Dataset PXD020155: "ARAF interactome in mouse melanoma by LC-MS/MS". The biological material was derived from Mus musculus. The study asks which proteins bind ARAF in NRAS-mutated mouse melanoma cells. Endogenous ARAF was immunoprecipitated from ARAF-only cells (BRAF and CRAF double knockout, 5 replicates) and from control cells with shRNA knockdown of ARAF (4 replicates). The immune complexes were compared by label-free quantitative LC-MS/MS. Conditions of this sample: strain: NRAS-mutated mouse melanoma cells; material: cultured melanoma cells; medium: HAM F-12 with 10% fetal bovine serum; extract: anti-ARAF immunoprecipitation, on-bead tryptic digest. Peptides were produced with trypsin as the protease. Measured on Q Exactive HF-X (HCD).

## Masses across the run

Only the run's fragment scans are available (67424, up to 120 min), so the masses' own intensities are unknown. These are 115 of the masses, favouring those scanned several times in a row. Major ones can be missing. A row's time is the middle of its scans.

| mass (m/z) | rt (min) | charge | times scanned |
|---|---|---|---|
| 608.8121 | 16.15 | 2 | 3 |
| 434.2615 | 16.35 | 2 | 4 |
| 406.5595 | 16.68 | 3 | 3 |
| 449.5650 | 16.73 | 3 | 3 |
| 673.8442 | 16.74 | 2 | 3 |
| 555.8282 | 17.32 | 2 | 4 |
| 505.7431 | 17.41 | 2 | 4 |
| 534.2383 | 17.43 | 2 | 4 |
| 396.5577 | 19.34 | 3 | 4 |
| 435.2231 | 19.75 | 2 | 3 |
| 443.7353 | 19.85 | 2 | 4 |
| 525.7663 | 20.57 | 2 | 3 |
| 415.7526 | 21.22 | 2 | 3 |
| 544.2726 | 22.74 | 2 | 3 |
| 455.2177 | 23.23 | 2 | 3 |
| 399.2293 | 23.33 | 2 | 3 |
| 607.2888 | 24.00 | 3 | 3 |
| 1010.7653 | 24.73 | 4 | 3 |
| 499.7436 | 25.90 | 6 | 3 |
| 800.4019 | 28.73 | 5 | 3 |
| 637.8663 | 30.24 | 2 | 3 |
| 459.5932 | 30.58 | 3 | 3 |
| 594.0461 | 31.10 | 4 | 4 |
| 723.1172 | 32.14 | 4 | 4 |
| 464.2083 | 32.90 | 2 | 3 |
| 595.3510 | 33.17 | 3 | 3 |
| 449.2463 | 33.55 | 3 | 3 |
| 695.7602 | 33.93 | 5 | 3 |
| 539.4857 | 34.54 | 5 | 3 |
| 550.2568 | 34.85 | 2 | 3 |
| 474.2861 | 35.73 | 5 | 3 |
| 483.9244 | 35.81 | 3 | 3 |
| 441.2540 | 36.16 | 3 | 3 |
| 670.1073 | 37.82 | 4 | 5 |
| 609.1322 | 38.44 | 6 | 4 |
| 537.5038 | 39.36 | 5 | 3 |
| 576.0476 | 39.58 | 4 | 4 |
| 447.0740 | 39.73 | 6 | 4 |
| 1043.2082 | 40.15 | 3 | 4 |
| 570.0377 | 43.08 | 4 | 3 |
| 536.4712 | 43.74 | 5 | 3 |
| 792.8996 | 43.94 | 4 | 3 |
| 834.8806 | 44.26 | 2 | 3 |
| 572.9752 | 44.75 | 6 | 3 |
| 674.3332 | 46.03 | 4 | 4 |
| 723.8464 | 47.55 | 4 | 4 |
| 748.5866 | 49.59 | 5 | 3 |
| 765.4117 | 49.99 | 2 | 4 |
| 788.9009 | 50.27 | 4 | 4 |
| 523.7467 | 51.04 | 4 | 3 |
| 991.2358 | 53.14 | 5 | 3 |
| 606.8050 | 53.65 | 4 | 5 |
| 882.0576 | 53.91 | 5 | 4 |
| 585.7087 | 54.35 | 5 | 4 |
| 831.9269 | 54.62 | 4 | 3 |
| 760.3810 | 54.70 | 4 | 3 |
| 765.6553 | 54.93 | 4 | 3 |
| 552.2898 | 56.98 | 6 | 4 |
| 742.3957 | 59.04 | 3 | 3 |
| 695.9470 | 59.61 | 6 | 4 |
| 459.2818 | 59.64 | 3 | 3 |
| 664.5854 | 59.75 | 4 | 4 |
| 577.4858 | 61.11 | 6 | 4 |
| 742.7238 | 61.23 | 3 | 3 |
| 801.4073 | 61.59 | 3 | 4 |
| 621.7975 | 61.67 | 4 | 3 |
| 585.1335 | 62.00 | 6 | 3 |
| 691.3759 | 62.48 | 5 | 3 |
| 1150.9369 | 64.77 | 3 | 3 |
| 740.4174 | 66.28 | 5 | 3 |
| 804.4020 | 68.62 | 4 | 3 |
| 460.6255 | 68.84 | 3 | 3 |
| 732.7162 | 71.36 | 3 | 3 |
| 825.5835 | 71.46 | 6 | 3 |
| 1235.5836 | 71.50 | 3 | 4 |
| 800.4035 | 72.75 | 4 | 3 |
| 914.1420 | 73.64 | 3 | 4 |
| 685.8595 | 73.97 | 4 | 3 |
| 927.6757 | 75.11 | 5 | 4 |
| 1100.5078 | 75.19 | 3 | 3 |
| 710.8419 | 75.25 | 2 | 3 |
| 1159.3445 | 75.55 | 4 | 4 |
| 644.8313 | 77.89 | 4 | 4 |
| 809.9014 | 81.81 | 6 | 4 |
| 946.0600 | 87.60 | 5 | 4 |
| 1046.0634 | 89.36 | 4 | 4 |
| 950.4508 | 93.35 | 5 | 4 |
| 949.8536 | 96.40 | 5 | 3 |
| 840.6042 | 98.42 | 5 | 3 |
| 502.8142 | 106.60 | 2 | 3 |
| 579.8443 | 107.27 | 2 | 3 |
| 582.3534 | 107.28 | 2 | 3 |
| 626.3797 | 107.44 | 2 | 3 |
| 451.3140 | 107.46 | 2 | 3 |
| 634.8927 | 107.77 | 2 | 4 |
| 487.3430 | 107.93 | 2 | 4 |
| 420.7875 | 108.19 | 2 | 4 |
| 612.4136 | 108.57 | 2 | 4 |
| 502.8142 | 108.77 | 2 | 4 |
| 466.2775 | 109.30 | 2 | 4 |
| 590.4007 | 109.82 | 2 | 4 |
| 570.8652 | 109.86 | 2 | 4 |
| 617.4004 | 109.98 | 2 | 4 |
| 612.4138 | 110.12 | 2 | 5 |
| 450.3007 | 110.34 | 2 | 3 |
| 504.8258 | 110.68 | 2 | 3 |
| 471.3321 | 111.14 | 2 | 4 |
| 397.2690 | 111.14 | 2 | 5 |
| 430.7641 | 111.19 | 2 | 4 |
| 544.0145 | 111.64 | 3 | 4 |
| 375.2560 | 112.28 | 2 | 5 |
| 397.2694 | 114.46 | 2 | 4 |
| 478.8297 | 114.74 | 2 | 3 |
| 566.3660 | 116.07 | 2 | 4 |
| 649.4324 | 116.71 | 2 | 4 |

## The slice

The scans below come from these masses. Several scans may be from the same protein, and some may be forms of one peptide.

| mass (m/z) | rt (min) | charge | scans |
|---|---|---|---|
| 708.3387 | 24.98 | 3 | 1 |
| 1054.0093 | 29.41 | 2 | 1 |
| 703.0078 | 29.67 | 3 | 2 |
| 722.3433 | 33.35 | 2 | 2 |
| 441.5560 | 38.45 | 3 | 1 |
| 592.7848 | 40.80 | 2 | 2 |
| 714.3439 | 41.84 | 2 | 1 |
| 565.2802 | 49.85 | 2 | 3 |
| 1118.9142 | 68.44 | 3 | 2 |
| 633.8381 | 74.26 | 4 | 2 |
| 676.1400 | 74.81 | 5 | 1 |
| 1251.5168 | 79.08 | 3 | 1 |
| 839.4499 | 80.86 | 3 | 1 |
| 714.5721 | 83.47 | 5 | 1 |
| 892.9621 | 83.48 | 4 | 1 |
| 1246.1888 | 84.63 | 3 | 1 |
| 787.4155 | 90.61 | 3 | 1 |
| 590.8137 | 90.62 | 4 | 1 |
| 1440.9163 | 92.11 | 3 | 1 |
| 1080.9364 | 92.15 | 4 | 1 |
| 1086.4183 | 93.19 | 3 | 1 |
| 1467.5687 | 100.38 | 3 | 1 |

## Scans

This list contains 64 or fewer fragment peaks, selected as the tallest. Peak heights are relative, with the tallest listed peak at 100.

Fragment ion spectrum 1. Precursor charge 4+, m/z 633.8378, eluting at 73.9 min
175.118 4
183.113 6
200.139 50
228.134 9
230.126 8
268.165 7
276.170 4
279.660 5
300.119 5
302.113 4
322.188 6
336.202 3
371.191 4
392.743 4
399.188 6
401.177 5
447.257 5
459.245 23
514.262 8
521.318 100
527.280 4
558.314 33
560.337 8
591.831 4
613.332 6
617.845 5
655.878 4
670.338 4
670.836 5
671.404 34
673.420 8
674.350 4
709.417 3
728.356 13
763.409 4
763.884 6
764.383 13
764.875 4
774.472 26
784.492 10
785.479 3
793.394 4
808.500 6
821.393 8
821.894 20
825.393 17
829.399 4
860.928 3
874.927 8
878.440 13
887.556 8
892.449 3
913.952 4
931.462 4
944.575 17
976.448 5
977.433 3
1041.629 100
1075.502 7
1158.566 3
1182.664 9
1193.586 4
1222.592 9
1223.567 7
Interpretation: REDIVDTM[+15.9949]VFKPSDVLLVHFR (99%)
Fragment matches:
ion	m/z
y1	175.12
y3^2	230.13
y4^2	279.66
internal-PSD	300.12
y2	322.19
y5^2	336.20
y6^2	392.74
internal-PSDV	399.19
b3	401.18
y3	459.25
b4	514.26
y4	558.31
y10^2	591.83
b5	613.33
y11^2	655.88
y5	671.40
b6	728.36
y6	784.49
b14^2	825.39
b7	829.40
b15^2	874.93
b16^2	931.46
b8	976.45
b9	1075.50
y10	1182.66
b10	1222.59

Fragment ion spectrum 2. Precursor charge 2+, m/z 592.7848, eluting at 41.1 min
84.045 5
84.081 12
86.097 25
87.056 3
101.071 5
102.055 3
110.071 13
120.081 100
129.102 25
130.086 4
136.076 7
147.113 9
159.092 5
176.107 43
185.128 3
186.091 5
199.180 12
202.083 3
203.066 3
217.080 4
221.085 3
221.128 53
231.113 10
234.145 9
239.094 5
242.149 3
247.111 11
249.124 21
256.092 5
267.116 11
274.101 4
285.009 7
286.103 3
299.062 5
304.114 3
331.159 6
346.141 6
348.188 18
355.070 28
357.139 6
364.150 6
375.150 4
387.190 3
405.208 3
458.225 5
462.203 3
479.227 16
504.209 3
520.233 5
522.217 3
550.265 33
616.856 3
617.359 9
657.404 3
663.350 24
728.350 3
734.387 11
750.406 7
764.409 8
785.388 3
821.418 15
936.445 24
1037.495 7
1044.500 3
Interpretation: FTDSAIAMNSK (99%)
Fragment matches:
ion	m/z
imm K-NH3	84.08
imm L/I	86.10
imm N	87.06
imm F	120.08
y1-H2O	129.10
y1-NH3	130.09
y1	147.11
internal-AI	185.13
internal-NS	202.08
internal-DS	203.07
internal-TD	217.08
a2	221.13
b2-H2O	231.11
y2	234.15
b2	249.12
internal-DSA-H2O	256.09
internal-DSA	274.10
internal-TDS-H2O	286.10
internal-TDS	304.11
y3-NH3	331.16
b3-H2O	346.14
y3	348.19
b3	364.15
internal-TDSA	375.15
internal-DSAI	387.19
y4-NH3	462.20
y4	479.23
b5-H2O	504.21
b5	522.22
y5	550.27
y6	663.35
y7	734.39
y8	821.42
y9	936.45
y10	1037.50

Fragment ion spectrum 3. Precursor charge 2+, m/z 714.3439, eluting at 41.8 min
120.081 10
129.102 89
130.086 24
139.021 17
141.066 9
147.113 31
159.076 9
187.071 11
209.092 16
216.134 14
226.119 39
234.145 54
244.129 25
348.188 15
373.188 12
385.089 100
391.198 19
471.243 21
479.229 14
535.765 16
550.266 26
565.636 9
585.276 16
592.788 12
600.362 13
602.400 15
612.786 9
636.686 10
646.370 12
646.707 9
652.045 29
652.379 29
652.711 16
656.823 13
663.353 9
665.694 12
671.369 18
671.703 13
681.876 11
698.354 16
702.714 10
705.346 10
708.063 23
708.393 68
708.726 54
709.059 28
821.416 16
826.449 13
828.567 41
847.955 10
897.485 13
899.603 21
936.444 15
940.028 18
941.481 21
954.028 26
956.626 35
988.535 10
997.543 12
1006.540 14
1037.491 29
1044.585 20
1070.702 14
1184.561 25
Compared with scan 2, this peptide measures about 243.12 Da heavier. The peaks in common include that scan's y2, y3, y4, y5, y6, y8, y9 and y10.
Interpretation: DKFTDSAIAMNSK (99%)
Fragment matches:
ion	m/z
imm F	120.08
y1-H2O	129.10
y1-NH3	130.09
y1	147.11
a2	216.13
b2-H2O	226.12
y2	234.15
b2	244.13
y3	348.19
b3-H2O	373.19
b3	391.20
y4	479.23
y5	550.27
y11^2	592.79
y6	663.35
parent-H2O^2	705.35
y8	821.42
y9	936.44
y10	1037.49
y11	1184.56

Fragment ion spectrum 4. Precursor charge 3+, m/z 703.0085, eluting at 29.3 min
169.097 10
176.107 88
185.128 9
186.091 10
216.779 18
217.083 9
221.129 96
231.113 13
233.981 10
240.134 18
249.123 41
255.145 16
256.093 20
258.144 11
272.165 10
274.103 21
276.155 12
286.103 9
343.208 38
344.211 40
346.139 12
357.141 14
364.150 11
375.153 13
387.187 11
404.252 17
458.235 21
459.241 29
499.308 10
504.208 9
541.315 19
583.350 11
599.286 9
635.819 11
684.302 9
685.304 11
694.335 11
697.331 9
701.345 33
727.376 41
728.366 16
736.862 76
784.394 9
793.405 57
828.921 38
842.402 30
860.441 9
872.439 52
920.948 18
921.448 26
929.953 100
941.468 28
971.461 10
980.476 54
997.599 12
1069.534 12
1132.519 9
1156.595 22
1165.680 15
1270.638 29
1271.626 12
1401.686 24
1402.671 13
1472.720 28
Against scan 2, the neutral mass is about 922.45 Da heavier. Shared peaks include scan 2's b2 and b3. Shifted by that mass: that scan's y2 to 1156.60 (y10 here), y3 to 1270.64 (y11 here), y4 to 1401.69 (y12 here), y5 to 1472.72 (y13 here).
Interpretation: FTDSAIAMNSKVN[+0.9840]GEHKEK (98%)
Fragment matches:
ion	m/z
internal-AI	185.13
internal-TD	217.08
a2	221.13
b2-H2O	231.11
b2	249.12
internal-DSA-H2O	256.09
y2-H2O	258.14
internal-DSA	274.10
y2	276.16
b3-H2O	346.14
b3	364.15
internal-TDSA	375.15
internal-DSAI	387.19
y3	404.25
b5-H2O	504.21
y4	541.32
y11^2	635.82
parent-NH3^3	697.33
y12^2	701.35
y6	727.38
y13^2	736.86
y14-H2O^2	784.39
y14^2	793.41
y15^2	828.92
y7	842.40
y16^2	872.44
y17-H2O^2	920.95
y17-NH3^2	921.45
y17^2	929.95
y8	941.47
y18-H2O^2	971.46
y18^2	980.48
y10	1156.60
y11	1270.64
y12	1401.69
y13	1472.72

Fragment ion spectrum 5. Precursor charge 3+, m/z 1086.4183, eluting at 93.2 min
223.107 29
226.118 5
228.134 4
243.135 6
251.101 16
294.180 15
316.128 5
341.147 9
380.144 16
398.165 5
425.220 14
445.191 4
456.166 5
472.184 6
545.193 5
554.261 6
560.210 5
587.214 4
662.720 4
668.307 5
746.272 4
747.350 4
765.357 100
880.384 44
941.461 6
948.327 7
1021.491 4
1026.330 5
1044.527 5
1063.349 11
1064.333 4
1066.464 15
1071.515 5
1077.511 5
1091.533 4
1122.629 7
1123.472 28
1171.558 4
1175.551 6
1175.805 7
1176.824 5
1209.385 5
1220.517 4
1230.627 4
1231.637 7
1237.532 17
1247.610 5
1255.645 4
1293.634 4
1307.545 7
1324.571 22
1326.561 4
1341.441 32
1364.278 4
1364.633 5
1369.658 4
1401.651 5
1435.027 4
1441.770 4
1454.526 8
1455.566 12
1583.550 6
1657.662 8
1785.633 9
Interpretation: WEGGDSNSDDYDLESDM[+15.9949]SNGWDPNEMFK via the M+1 peak (99%)
Fragment matches:
ion	m/z
internal-LE	243.14
y2	294.18
b2	316.13
internal-PNE	341.15
y3	425.22
internal-DLES	445.19
internal-PNEM	472.18
b5	545.19
y4	554.26
y5	668.31
b7	746.27
y6-H2O	747.35
y6	765.36
y7	880.38
b9	948.33
b10	1063.35
y8	1066.46
y9	1123.47
b11-NH3	1209.39
y10-NH3	1220.52
y10	1237.53
y11-NH3	1307.55
y11	1324.57
b12	1341.44
b13	1454.53
b14	1583.55
b16	1785.63

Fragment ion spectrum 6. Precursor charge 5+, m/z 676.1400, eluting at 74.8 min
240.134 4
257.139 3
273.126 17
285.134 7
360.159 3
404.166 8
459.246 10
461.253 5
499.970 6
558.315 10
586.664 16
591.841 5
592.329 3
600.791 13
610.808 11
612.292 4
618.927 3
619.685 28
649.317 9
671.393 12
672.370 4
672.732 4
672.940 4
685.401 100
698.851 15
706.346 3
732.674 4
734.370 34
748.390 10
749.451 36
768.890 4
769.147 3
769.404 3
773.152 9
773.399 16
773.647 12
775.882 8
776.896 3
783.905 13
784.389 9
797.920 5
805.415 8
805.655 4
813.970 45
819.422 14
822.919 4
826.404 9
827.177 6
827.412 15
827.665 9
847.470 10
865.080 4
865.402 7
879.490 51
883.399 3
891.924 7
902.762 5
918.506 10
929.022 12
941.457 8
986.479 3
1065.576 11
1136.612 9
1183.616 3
Interpretation: ASEPAGGPRREDIVDTMVFKPSDVLLVHFR and a calcium ion in place of two protons (+37.947 Da), position not fixed by the fragments (40%)
Fragment matches:
ion	m/z
y3	459.25
y4	558.32
y10^2	610.81
b12^2	612.29
y5	671.39
parent-NH3^5	672.73
y12^2	748.39
b15^2	775.88
y13^2	797.92
b16^2	826.40
b24^3	865.08
b17^2	891.92
b25^3	902.76
b18^2	941.46

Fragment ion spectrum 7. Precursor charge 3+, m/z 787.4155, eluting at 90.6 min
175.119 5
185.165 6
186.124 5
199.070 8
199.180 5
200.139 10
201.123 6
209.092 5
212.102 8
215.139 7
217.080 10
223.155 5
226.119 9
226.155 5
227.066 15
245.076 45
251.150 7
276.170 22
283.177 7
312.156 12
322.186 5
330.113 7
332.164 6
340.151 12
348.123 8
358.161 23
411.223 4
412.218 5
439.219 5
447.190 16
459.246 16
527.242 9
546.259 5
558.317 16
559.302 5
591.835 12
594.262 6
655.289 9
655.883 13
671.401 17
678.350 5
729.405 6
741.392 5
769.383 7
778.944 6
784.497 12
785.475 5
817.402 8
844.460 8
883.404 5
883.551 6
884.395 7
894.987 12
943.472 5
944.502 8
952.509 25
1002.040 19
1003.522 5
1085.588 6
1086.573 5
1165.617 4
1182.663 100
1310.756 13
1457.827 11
Compared with scan 1, this peptide measures about 172.10 Da lighter. Shared peaks include scan 1's y1, y2, y3, y4, y5, y10, y10^2 and y11^2.
Interpretation: EDIVDTMVFKPSDVLLVHFR (99%)
Fragment matches:
ion	m/z
y1	175.12
a2	217.08
internal-KP	226.16
b2-H2O	227.07
b2	245.08
internal-FK	276.17
y2	322.19
internal-DTM-H2O	330.11
internal-TMV	332.16
b3-H2O	340.15
internal-DTM	348.12
b3	358.16
b4-H2O	439.22
internal-VDTM	447.19
y3	459.25
y4	558.32
y10^2	591.84
b6-H2O	655.29
y11^2	655.88
y5	671.40
y13^2	778.94
y7	883.55
y15^2	894.99
y16^2	952.51
y17^2	1002.04
y10	1182.66
y11	1310.76
y12	1457.83

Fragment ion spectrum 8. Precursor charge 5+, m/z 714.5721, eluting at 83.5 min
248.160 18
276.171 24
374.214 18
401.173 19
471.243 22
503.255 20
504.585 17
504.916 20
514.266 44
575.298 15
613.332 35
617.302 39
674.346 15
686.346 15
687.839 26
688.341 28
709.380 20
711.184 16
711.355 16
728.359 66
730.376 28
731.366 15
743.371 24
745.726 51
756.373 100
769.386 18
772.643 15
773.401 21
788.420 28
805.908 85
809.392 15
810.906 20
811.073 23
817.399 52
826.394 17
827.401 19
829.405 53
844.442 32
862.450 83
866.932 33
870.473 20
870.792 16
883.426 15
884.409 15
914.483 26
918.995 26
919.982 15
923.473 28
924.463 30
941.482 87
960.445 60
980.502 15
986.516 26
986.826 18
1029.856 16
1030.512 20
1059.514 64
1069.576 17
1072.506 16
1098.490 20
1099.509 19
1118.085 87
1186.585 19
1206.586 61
Compared with scan 1, this peptide measures about 1036.50 Da heavier. Recurring here: that scan's b3, b4, b5, b6 and b7.
Interpretation: REDIVDTMVFKPSDVLLVHFRNVDFNYATK (99%)
Fragment matches:
ion	m/z
y2	248.16
internal-FK	276.17
b3	401.17
y12^3	504.59
y12^3 M+1	504.92
b4	514.27
y14^3	575.30
b5	613.33
y11^2	687.84
y11^2 M+1	688.34
b6	728.36
y6	743.37
y19^3	745.73
y12^2	756.37
y20^3	788.42
y13^2	805.91
b14^2	817.40
b7	829.41
y14^2	862.45
b15^2	866.93
y22^3	870.47
y15^2	919.00
b16^2	923.47
b8	960.45
b26^3	1029.86
b9	1059.51
y19^2	1118.09
b10	1206.59

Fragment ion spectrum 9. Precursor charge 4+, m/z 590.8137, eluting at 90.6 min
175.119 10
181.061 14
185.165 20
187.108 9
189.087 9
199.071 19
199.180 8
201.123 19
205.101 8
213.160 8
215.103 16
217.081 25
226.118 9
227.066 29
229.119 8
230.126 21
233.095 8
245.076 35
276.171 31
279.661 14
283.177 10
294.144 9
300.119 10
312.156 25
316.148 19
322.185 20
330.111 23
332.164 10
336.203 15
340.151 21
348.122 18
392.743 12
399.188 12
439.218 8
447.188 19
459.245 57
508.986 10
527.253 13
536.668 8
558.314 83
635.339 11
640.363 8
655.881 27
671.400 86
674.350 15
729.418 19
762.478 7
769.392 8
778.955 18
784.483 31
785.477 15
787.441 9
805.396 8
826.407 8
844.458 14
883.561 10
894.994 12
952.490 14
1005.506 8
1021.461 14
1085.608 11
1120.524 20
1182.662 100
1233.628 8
Same neutral mass as scan 7, at another charge and at about the same time. The peaks in common include scan 7's y3, y4, y5, y7, y10, y11^2, y13^2 and y15^2.
Interpretation: EDIVDTMVFKPSDVLLVHFR (99%)
Fragment matches:
ion	m/z
y1	175.12
internal-IV-CO	185.17
internal-VD-CO	187.11
internal-DI-CO	201.12
internal-TM-CO	205.10
internal-IV	213.16
internal-VD	215.10
a2	217.08
b2-H2O	227.07
internal-DI	229.12
y3^2	230.13
internal-TM	233.10
b2	245.08
internal-FK	276.17
y4^2	279.66
internal-PSD	300.12
internal-VDT	316.15
y2	322.19
internal-DTM-H2O	330.11
internal-TMV	332.16
y5^2	336.20
b3-H2O	340.15
internal-DTM	348.12
y6^2	392.74
internal-PSDV	399.19
b4-H2O	439.22
internal-VDTM	447.19
y3	459.25
y4	558.31
y16^3	635.34
y11^2	655.88
y5	671.40
y12^2	729.42
y13^2	778.96
y6	784.48
y14^2	844.46
y7	883.56
y15^2	894.99
y9	1085.61
y10	1182.66

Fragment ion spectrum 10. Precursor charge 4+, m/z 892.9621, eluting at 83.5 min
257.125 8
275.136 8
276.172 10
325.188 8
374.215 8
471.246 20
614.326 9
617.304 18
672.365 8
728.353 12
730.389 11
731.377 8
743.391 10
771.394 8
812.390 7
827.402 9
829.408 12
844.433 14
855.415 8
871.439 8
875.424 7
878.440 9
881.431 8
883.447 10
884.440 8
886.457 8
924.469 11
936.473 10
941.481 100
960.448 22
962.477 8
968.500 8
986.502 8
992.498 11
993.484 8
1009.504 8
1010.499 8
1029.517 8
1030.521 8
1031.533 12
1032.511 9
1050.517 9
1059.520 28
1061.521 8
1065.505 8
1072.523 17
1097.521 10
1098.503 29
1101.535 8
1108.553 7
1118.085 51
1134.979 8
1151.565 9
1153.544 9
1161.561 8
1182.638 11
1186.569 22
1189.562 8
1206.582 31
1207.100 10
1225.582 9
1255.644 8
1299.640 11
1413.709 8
The same neutral mass as scan 8, at another charge and at about the same time. Shared peaks include scan 8's b6, b7, b8, b9, b10 and y19^2.
Interpretation: REDIVDTMVFKPSDVLLVHFRNVDFNYATK (60%)
Fragment matches:
ion	m/z
b6	728.35
b7-NH3	812.39
b7	829.41
b8	960.45
b9	1059.52
y19^2	1118.09
b10-NH3	1189.56
b10	1206.58
y21^2	1255.64
b24^2	1413.71

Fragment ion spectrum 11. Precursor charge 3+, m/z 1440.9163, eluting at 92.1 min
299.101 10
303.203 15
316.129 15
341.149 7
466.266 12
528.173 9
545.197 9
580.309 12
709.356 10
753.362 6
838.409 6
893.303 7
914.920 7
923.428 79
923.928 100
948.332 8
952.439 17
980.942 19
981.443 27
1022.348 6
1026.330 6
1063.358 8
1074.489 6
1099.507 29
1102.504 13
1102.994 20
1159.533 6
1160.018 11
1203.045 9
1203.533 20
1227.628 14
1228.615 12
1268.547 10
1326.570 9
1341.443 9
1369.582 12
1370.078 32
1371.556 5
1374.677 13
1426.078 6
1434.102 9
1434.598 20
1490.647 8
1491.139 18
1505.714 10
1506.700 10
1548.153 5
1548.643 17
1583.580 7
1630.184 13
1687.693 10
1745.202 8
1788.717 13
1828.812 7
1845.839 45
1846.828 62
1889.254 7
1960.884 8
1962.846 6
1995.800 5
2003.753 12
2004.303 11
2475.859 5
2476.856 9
Interpretation: WEGGDSNSDDYDLESDMSNGWDPNEMFKFNEENYGVK (99%)
Fragment matches:
ion	m/z
y3	303.20
b2	316.13
internal-PNE	341.15
y4	466.27
b5	545.20
y5	580.31
y6	709.36
y12^2	753.36
y7	838.41
y15-NH3^2	914.92
y15^2	923.43
y15^2 M+1	923.93
b9	948.33
y8	952.44
y16^2	980.94
y16^2 M+1	981.44
b10	1063.36
y9	1099.51
y18^2	1102.50
y19^2	1159.53
y20^2	1203.05
y21^2	1268.55
b12	1341.44
y23^2	1369.58
y23^2 M+1	1370.08
y11	1374.68
y24^2	1434.10
y24^2 M+1	1434.60
y25^2	1490.65
y25^2 M+1	1491.14
y12	1505.71
y26^2	1548.15
y26^2 M+1	1548.64
b14	1583.58
y15-NH3	1828.81
y15	1845.84
y15 M+1	1846.83
y16	1960.88
b22	2475.86
b22 M+1	2476.86

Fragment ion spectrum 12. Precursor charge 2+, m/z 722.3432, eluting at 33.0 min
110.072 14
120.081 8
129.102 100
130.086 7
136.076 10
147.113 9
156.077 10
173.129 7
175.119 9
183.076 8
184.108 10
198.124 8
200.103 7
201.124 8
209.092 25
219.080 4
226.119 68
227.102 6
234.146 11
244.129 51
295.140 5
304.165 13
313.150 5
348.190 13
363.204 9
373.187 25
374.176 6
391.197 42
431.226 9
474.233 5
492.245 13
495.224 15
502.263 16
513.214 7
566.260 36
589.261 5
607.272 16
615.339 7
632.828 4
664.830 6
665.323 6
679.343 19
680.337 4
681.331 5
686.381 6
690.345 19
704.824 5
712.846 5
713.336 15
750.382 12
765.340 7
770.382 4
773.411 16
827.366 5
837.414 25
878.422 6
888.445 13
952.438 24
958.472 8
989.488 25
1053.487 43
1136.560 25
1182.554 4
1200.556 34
Compared with scan 3, this peptide measures about 16.00 Da heavier. Shared peaks include scan 3's b2, b3, y1, y2 and y3. Moved by the same mass: that scan's y4 to 495.22, y5 to 566.26, y6 to 679.34, y8 to 837.41, y9 to 952.44.
Interpretation: DKFTDSAIAM[+15.9949]NSK (99%)
Fragment matches:
ion	m/z
imm F	120.08
y1-H2O	129.10
y1-NH3	130.09
y1	147.11
internal-AM[+15.9949]	219.08
b2-H2O	226.12
b2-NH3	227.10
y2	234.15
b2	244.13
y3	348.19
a3	363.20
b3-H2O	373.19
b3	391.20
y4-CH4SO	431.23
b4-H2O	474.23
b4	492.25
y4	495.22
y5-CH4SO	502.26
y5	566.26
b5-H2O	589.26
b5	607.27
y12-CH4SO^2	632.83
y12^2	664.83
y6	679.34
y7-CH4SO	686.38
parent-CH4SO^2	690.35
parent-H2O^2	713.34
y7	750.38
b7	765.34
y8-CH4SO	773.41
y8	837.41
b8	878.42
y9-CH4SO	888.45
y9	952.44
y10-CH4SO	989.49
y10	1053.49
y11-CH4SO	1136.56
y11-H2O	1182.55
y11	1200.56

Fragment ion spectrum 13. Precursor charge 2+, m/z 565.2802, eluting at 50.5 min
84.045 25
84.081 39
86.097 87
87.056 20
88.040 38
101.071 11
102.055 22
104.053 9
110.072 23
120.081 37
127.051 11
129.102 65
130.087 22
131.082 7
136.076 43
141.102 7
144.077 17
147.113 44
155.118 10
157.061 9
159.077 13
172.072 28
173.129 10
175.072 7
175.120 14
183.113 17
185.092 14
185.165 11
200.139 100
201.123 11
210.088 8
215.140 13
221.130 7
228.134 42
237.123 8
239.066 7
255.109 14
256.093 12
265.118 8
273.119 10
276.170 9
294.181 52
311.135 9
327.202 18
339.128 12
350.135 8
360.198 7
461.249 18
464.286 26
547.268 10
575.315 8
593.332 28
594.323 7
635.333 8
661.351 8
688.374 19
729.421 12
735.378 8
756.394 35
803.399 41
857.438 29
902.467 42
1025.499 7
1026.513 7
Interpretation: NGTTYEGIFK (99%)
Fragment matches:
ion	m/z
imm E-H2O	84.05
imm K-NH3	84.08
imm L/I	86.10
a1	87.06
imm E	102.06
imm F	120.08
y1-H2O	129.10
y1-NH3	130.09
imm Y	136.08
a2	144.08
y1	147.11
b2	172.07
b3-H2O	255.11
b3-NH3	256.09
b3	273.12
y2-H2O	276.17
y2	294.18
internal-YEG	350.14
y4	464.29
y5-H2O	575.32
y5	593.33
y6	756.39
y7	857.44
Apparently also in the isolation window: NLVDNITGQR [z=2] - y1 175.12, b2 228.13, b3 327.20, y3 360.20, y4 461.25, y6 688.37, y7 803.40, y8 902.47

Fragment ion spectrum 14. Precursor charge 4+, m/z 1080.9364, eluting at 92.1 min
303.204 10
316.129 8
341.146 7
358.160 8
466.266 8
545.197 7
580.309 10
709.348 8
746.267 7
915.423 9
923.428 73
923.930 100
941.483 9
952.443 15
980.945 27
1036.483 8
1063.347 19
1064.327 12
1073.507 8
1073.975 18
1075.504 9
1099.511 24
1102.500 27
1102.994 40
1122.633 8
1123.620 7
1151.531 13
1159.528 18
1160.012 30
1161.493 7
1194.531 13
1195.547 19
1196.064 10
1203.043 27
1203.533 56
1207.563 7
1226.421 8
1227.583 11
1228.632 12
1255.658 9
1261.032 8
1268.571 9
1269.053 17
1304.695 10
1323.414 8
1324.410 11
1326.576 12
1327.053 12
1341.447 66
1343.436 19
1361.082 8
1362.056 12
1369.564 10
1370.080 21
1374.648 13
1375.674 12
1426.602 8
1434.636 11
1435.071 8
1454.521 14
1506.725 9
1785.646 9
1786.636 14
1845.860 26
Same neutral mass as scan 11, at another charge and at about the same time. Shared peaks include that scan's y15, y15^2, y16^2, y18^2, y19^2, y20^2, y21^2 and y23^2.
Interpretation: WEGGDSNSDDYDLESDMSNGWDPNEMFKFNEENYGVK (99%)
Fragment matches:
ion	m/z
y3	303.20
b2	316.13
internal-PNE	341.15
internal-DLE	358.16
y4	466.27
b5	545.20
y5	580.31
y6	709.35
b7	746.27
y15^2	923.43
y15^2 M+1	923.93
y8	952.44
y16^2	980.95
b10	1063.35
y17^2	1073.98
y9	1099.51
y18^2	1102.50
y18^2 M+1	1102.99
y19^2	1159.53
y20-NH3^2	1194.53
y20^2	1203.04
b11	1226.42
y10	1227.58
y21^2	1268.57
b12-H2O	1323.41
b12-NH3	1324.41
b12	1341.45
y23-NH3^2	1361.08
y23^2	1369.56
y11	1374.65
b13	1454.52
b16	1785.65
b16 M+1	1786.64
y15	1845.86

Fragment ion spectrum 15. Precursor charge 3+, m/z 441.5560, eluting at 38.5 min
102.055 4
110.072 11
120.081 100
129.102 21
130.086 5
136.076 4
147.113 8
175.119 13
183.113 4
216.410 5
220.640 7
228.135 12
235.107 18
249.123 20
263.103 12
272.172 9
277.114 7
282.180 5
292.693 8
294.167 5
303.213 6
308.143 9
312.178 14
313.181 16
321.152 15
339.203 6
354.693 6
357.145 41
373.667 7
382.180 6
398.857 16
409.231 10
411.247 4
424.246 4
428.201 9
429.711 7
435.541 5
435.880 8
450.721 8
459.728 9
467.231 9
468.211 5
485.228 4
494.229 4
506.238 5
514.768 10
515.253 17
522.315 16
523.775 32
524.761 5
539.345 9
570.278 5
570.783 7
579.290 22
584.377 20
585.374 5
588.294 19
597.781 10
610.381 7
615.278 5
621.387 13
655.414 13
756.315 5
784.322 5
Interpretation: FELAVDAVHRK + a calcium ion in place of two protons (+37.947 Da) (site open) (90%)
Fragment matches:
ion	m/z
imm E	102.06
imm H	110.07
imm F	120.08
y1-H2O	129.10
y1-NH3	130.09
y1	147.11
y3^2	220.64
a2	249.12
b2	277.11
internal-HR	294.17
y2	303.21
y6-NH3^2	373.67
y6^2	382.18
parent-NH3^3	435.88
y8^2	467.23
y9-H2O^2	514.77
y9-NH3^2	515.25
y4-NH3	522.32
y9^2	523.78
y4	539.35
y10-H2O^2	579.29
y10^2	588.29
y5	610.38
b7	784.32

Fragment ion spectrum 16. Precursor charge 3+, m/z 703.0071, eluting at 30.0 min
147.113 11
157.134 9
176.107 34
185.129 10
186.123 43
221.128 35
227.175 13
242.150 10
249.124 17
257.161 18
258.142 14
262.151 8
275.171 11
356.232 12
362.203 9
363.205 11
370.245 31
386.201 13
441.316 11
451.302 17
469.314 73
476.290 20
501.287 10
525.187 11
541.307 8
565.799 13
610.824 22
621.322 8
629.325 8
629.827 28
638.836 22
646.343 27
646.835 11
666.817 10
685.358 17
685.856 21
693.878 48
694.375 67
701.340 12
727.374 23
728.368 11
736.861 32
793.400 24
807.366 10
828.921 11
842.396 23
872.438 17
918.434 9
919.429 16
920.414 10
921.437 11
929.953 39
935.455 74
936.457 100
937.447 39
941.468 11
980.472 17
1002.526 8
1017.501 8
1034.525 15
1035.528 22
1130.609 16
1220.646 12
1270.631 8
Same precursor as scan 4. Recurring here: that scan's y11, y12^2, y13^2, y14^2, y15^2, y16^2, y17^2 and y18^2.
Interpretation: FTDSAIAMNSKVN[+0.9840]GEHKEK (98%)
Fragment matches:
ion	m/z
y1	147.11
a2	221.13
b2	249.12
y2-H2O	258.14
y4-H2O^2	262.15
y4	541.31
y12^2	701.34
y6	727.37
y13^2	736.86
y14^2	793.40
y15^2	828.92
y7	842.40
y16^2	872.44
y17-NH3^2	921.44
y17^2	929.95
y8	941.47
y18^2	980.47
y11	1270.63

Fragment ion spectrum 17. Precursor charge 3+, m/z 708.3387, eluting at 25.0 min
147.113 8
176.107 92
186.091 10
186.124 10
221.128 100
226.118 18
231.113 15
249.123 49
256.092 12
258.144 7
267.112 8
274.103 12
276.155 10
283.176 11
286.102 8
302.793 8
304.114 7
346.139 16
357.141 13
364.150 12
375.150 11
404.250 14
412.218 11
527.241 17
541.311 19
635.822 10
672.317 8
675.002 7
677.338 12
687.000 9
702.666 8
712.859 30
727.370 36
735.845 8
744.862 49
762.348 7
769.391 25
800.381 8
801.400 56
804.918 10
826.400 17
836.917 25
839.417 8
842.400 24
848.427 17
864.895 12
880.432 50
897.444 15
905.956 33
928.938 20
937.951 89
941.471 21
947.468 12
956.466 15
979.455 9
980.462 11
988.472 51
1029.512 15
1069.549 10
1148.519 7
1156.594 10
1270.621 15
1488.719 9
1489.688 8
Compared with scan 4, this peptide measures about 15.99 Da heavier. The peaks in common include scan 4's y2, y3, y4, y6, y7, y8, y10 and y11^2. Shifted by that mass, divided by the ion's charge: that scan's y13 to 1488.72, y13^2 to 744.86, y14^2 to 801.40, y15^2 to 836.92, y16^2 to 880.43.
Interpretation: FTDSAIAM[+15.9949]NSKVN[+0.9840]GEHKEK (99%)
Fragment matches:
ion	m/z
y1	147.11
a2	221.13
b2-H2O	231.11
b2	249.12
internal-DSA-H2O	256.09
y2-H2O	258.14
internal-DSA	274.10
y2	276.16
internal-TDS-H2O	286.10
internal-TDS	304.11
b3-H2O	346.14
b3	364.15
internal-TDSA	375.15
y3	404.25
y4	541.31
y11^2	635.82
parent-NH3^3	702.67
y13-CH4SO^2	712.86
y6	727.37
y13-H2O^2	735.85
y13^2	744.86
y14^2	801.40
y15-CH4SO^2	804.92
y15^2	836.92
y7	842.40
y16^2	880.43
y17-CH4SO^2	905.96
y17-H2O^2	928.94
y17^2	937.95
y8	941.47
y18^2	988.47
y10	1156.59
y13	1488.72

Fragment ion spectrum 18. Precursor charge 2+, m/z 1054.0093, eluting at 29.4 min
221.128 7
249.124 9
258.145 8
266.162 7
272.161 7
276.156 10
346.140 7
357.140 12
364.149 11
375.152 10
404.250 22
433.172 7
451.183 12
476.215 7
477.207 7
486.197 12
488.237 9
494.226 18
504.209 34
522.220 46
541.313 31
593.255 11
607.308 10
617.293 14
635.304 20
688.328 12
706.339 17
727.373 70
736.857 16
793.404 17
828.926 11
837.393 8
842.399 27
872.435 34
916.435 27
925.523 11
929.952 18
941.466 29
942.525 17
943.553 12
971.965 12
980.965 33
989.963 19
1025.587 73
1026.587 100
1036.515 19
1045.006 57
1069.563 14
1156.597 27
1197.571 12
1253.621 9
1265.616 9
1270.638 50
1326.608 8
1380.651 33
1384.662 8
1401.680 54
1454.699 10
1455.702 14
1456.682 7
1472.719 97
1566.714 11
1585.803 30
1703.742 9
The same neutral mass as scan 4, in a different charge state and at about the same time. The peaks in common include scan 4's y11, y12, y13, y13^2, y14^2, y15^2, y16^2 and y17^2.
Interpretation: FTDSAIAMNSKVN[+0.9840]GEHKEK (99%)
Fragment matches:
ion	m/z
a2	221.13
b2	249.12
y2-H2O	258.15
internal-HK	266.16
internal-SAI	272.16
y2	276.16
b3-H2O	346.14
b3	364.15
internal-TDSA	375.15
y3	404.25
b4-H2O	433.17
b4	451.18
a5	494.23
b5-H2O	504.21
b5	522.22
y4	541.31
a6	607.31
b6-H2O	617.29
b6	635.30
b7-H2O	688.33
b7	706.34
y6	727.37
y13^2	736.86
y14^2	793.40
y15^2	828.93
y7	842.40
y16^2	872.44
b17^2	916.44
y17^2	929.95
y8	941.47
b18^2	980.97
parent-H2O^2	1045.01
y9	1069.56
y10	1156.60
y11-NH3	1253.62
b12	1265.62
y11	1270.64
b13	1380.65
y12-NH3	1384.66
y12	1401.68
y13-H2O	1454.70
y13-NH3	1455.70
y13	1472.72
b15	1566.71
y14	1585.80

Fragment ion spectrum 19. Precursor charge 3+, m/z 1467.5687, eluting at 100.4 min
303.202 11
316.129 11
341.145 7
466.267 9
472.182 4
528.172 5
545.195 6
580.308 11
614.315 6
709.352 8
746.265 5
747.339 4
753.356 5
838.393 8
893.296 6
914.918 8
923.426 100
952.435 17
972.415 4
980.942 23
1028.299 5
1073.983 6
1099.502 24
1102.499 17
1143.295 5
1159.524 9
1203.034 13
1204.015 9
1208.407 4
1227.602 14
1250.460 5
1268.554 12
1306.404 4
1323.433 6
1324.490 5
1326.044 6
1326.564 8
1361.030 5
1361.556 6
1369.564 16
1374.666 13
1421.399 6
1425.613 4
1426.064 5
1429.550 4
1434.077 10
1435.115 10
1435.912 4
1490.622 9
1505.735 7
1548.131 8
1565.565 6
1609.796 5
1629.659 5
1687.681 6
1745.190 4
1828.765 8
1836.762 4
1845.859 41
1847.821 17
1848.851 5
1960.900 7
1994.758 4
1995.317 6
Relative to scan 11, this peptide measures about 79.96 Da heavier. Shared peaks include that scan's y18^2, y19^2, y20^2, y21^2, y23^2, y24^2, y25^2 and y26^2. Shifted by that mass: that scan's b9 to 1028.30, b12 to 1421.40.
Interpretation: WEGGDSNS[+79.9663]DDYDLESDMSNGWDPNEMFKFNEENYGVK (70%); else WEGGDS[+79.9663]NSDDYDLESDMSNGWDPNEMFKFNEENYGVK (25%)
Fragment matches under the best match:
ion	m/z
y3	303.20
b2	316.13
internal-PNE	341.15
y4	466.27
internal-PNEM	472.18
b5	545.20
y5	580.31
y10^2	614.32
y6	709.35
b7	746.27
y12^2	753.36
y7	838.39
y15-NH3^2	914.92
y15^2	923.43
y8	952.44
y16-NH3^2	972.42
y16^2	980.94
b9	1028.30
y17^2	1073.98
y9	1099.50
y18^2	1102.50
y19^2	1159.52
y20^2	1203.03
b11-H3PO4	1208.41
y10	1227.60
y21^2	1268.55
b11	1306.40
b12-H3PO4	1323.43
y22^2	1326.04
y23^2	1369.56
y11	1374.67
b12	1421.40
y24-NH3^2	1425.61
y24^2	1434.08
y25^2	1490.62
y12	1505.74
y26^2	1548.13
b14-H3PO4	1565.57
y27^2	1629.66
y15	1845.86
y16	1960.90

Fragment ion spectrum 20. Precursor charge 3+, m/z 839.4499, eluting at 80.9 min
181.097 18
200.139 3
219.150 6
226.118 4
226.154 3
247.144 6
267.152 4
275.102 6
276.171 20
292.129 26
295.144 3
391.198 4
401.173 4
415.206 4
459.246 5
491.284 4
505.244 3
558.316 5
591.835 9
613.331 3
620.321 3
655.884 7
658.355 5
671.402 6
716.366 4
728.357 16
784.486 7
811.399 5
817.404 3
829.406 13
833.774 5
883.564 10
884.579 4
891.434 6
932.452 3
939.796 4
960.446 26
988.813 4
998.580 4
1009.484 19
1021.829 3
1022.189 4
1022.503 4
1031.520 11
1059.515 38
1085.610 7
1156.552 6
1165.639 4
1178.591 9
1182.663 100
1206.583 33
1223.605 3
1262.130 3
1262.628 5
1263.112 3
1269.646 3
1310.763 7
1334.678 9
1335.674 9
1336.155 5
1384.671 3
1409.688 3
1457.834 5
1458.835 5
Relative to scan 1, this peptide measures about 15.99 Da lighter. The peaks in common include that scan's b7, y3, y4, y5, y6, y10, y10^2 and y11^2. Shifted by that mass, divided by the ion's charge: that scan's b8 to 960.45, b9 to 1059.52, b10 to 1206.58, b14^2 to 817.40.
Interpretation: REDIVDTMVFKPSDVLLVHFR (99%)
Fragment matches:
ion	m/z
internal-VF-CO	219.15
internal-KP	226.15
internal-VF	247.14
internal-FK	276.17
b3	401.17
b7^2	415.21
y3	459.25
y8-NH3^2	491.28
y4	558.32
y10^2	591.84
b5	613.33
y11^2	655.88
y5	671.40
b12^2	716.37
b6	728.36
y6	784.49
b7-H2O	811.40
b14^2	817.40
b7	829.41
parent-NH3^3	833.77
a8	932.45
b8	960.45
y8	998.58
a9	1031.52
b9	1059.52
y9	1085.61
y10-NH3	1165.64
a10	1178.59
y10	1182.66
b10	1206.58
y11	1310.76
b11	1334.68
b11 M+1	1335.67
y12	1457.83
y12 M+1	1458.84
Apparently also in the isolation window: YQVFFFGTHETAFLGPKDLFPYEESKEK [z=4] - b2 292.13, b3 391.20, y5 620.32, y8 1009.48, y9 1156.55, y11 1384.67

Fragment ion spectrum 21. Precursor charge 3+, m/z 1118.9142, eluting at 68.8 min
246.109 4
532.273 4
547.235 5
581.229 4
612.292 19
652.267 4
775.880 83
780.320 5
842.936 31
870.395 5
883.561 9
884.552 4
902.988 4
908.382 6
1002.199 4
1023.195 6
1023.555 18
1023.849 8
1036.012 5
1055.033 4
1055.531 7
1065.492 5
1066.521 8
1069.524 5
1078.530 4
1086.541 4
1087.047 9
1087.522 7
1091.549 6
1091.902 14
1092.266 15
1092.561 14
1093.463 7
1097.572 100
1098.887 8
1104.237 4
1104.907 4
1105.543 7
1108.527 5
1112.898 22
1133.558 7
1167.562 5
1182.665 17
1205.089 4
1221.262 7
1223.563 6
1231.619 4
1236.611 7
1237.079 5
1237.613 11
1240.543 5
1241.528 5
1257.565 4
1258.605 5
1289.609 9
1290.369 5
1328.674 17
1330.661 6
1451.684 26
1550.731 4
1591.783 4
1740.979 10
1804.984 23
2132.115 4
Compared with scan 1, the neutral mass is about 822.40 Da heavier. The peaks in common include scan 1's y10. Shifted by that mass, divided by the ion's charge: scan 1's b3 to 1223.56 (b12 here), b6 to 1550.73 (b15 here), b14^2 to 1236.61 (b23^2 here).
Interpretation: ASEPAGGPRREDIVDTM[+15.9949]VFKPSDVLLVHFR (60%)
Fragment matches:
ion	m/z
b12^2	612.29
b15^2	775.88
y7	883.56
y15^2	902.99
b20-NH3^2	1078.53
b20^2	1087.05
parent-H2O^3	1112.90
y10	1182.67
b12	1223.56
b23^2	1236.61
b15	1550.73
y15-CH4SO	1740.98
y15	1804.98
y18	2132.12

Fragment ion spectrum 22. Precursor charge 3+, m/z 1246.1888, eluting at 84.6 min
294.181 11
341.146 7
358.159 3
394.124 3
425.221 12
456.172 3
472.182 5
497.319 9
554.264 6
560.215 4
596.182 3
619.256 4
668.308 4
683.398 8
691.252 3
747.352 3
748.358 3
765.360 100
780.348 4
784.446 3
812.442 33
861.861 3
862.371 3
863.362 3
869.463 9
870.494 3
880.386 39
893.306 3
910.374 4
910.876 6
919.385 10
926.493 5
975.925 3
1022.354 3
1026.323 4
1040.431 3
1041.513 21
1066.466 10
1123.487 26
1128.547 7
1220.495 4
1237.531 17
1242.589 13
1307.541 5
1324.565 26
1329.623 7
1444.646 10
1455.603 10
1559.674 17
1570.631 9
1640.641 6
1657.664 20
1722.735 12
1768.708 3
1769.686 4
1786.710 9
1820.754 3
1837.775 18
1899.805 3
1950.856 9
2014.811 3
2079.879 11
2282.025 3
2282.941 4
Interpretation: VLQRWEGGDSNSDDYDLESDMSNGWDPNEMFK (99%)
Fragment matches:
ion	m/z
y2	294.18
internal-PNE	341.15
internal-DLE	358.16
internal-DDY	394.12
y3	425.22
internal-DPNE	456.17
b4	497.32
y4	554.26
internal-PNEMF	619.26
y5	668.31
b5	683.40
y6-H2O	747.35
y6	765.36
b14^2	780.35
a6	784.45
b6	812.44
y7-H2O	862.37
y7-NH3	863.36
b7	869.46
y7	880.39
b16-H2O^2	910.37
b16-NH3^2	910.88
b16^2	919.39
b8	926.49
b17^2	975.93
b9	1041.51
y8	1066.47
y9	1123.49
b10	1128.55
y10-NH3	1220.50
y10	1237.53
b11	1242.59
b23^2	1307.54
y11	1324.57
b12	1329.62
b13	1444.65
y12	1455.60
b14	1559.67
y13	1570.63
y14-NH3	1640.64
y14	1657.66
b15	1722.74
y15-H2O	1768.71
y15-NH3	1769.69
y15	1786.71
b16-NH3	1820.75
b16	1837.78
y16	1899.81
b17	1950.86
y17	2014.81
b18	2079.88

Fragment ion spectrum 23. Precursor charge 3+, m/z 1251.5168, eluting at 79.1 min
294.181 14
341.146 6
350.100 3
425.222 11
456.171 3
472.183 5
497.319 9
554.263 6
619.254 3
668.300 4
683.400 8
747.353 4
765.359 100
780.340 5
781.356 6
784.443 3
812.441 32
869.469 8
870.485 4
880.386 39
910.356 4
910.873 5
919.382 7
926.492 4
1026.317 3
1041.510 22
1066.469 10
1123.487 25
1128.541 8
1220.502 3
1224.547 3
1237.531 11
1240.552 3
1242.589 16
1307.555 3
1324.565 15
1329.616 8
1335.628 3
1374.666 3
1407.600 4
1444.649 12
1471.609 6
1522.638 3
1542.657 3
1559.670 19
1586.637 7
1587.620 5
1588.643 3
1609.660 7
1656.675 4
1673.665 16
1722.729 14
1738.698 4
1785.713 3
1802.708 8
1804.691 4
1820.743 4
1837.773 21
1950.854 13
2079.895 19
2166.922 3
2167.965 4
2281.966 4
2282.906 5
Relative to scan 22, this peptide measures about 15.98 Da heavier. Shared peaks include that scan's y4, y5, y6, y7, y8, y9, y10 and y11. Shifted by that mass: that scan's y12 to 1471.61, y13 to 1586.64, y14 to 1673.67, y15 to 1802.71.
Interpretation: VLQRWEGGDSNSDDYDLESDM[+15.9949]SNGWDPNEMFK (99%)
Fragment matches:
ion	m/z
y2	294.18
internal-PNE	341.15
internal-SDM[+15.9949]	350.10
y3	425.22
internal-DPNE	456.17
internal-PNEM	472.18
b4	497.32
y4	554.26
internal-PNEMF	619.25
y5	668.30
b5	683.40
y6-H2O	747.35
y6	765.36
b14^2	780.34
a6	784.44
b6	812.44
b7	869.47
y7	880.39
b16-NH3^2	910.87
b16^2	919.38
b8	926.49
b9	1041.51
y8	1066.47
y9	1123.49
b10	1128.54
y10-NH3	1220.50
y10	1237.53
b11	1242.59
y11-NH3	1307.56
y11	1324.57
b12	1329.62
y12-CH4SO	1407.60
b13	1444.65
y12	1471.61
y13-CH4SO	1522.64
b14-NH3	1542.66
b14	1559.67
y13	1586.64
y14-CH4SO	1609.66
y14	1673.67
b15	1722.73
y15-CH4SO	1738.70
y15	1802.71
b16-NH3	1820.74
b16	1837.77
b17	1950.85
b18	2079.90
b19	2166.92
b20	2281.97

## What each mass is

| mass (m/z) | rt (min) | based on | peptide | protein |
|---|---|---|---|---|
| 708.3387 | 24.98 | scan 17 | FTDSAIAM[+15.9949]NSKVN[+0.9840]GEHKEK | Atxn2l |
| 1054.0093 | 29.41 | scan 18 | FTDSAIAMNSKVN[+0.9840]GEHKEK | Atxn2l |
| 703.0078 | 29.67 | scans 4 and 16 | FTDSAIAMNSKVN[+0.9840]GEHKEK | Atxn2l |
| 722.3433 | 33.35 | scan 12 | DKFTDSAIAM[+15.9949]NSK | Atxn2l |
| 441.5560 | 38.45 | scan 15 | FELAVDAVHRK + a calcium ion in place of two protons (+37.947 Da) (site open) | Atxn2l |
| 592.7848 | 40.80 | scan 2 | FTDSAIAMNSK | Atxn2l |
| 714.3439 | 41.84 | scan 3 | DKFTDSAIAMNSK | Atxn2l |
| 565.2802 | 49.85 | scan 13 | NGTTYEGIFK | Atxn2l |
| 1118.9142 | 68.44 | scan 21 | ASEPAGGPRREDIVDTM[+15.9949]VFKPSDVLLVHFR (uncertain) | Atxn2l, if the peptide is right |
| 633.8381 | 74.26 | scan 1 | REDIVDTM[+15.9949]VFKPSDVLLVHFR | Atxn2l |
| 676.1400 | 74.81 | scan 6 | ASEPAGGPRREDIVDTMVFKPSDVLLVHFR, carrying a calcium ion in place of two protons (+37.947 Da) at an undetermined site (only a guess) | Atxn2l, if the peptide is right |
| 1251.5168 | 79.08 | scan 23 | VLQRWEGGDSNSDDYDLESDM[+15.9949]SNGWDPNEMFK | Atxn2l |
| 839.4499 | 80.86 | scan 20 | REDIVDTMVFKPSDVLLVHFR | Atxn2l |
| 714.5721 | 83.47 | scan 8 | REDIVDTMVFKPSDVLLVHFRNVDFNYATK | Atxn2l |
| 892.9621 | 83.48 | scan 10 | REDIVDTMVFKPSDVLLVHFRNVDFNYATK (uncertain) | Atxn2l, if the peptide is right |
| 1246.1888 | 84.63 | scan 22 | VLQRWEGGDSNSDDYDLESDMSNGWDPNEMFK | Atxn2l |
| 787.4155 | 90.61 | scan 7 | EDIVDTMVFKPSDVLLVHFR | Atxn2l |
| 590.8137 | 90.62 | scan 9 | EDIVDTMVFKPSDVLLVHFR | Atxn2l |
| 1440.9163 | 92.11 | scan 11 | WEGGDSNSDDYDLESDMSNGWDPNEMFKFNEENYGVK | Atxn2l |
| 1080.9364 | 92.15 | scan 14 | WEGGDSNSDDYDLESDMSNGWDPNEMFKFNEENYGVK | Atxn2l |
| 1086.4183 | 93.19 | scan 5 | WEGGDSNSDDYDLESDM[+15.9949]SNGWDPNEMFK via the M+1 peak | Atxn2l |
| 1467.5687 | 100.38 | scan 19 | WEGGDSNS[+79.9663]DDYDLESDMSNGWDPNEMFKFNEENYGVK (site uncertain) | Atxn2l |

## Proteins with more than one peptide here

- Scans 1, 2, 3, 4, 5, 7, 8, 9, 11, 12, 13, 14, 15, 16, 17, 18, 19, 20, 22 and 23: 11 peptides of Ataxin-2-like protein (Atxn2l, Q7TQH0). These scans cover residues 139-148, 154-164 and 174-265 of its 1049 residues. Scans 6, 10 and 21 may belong here too.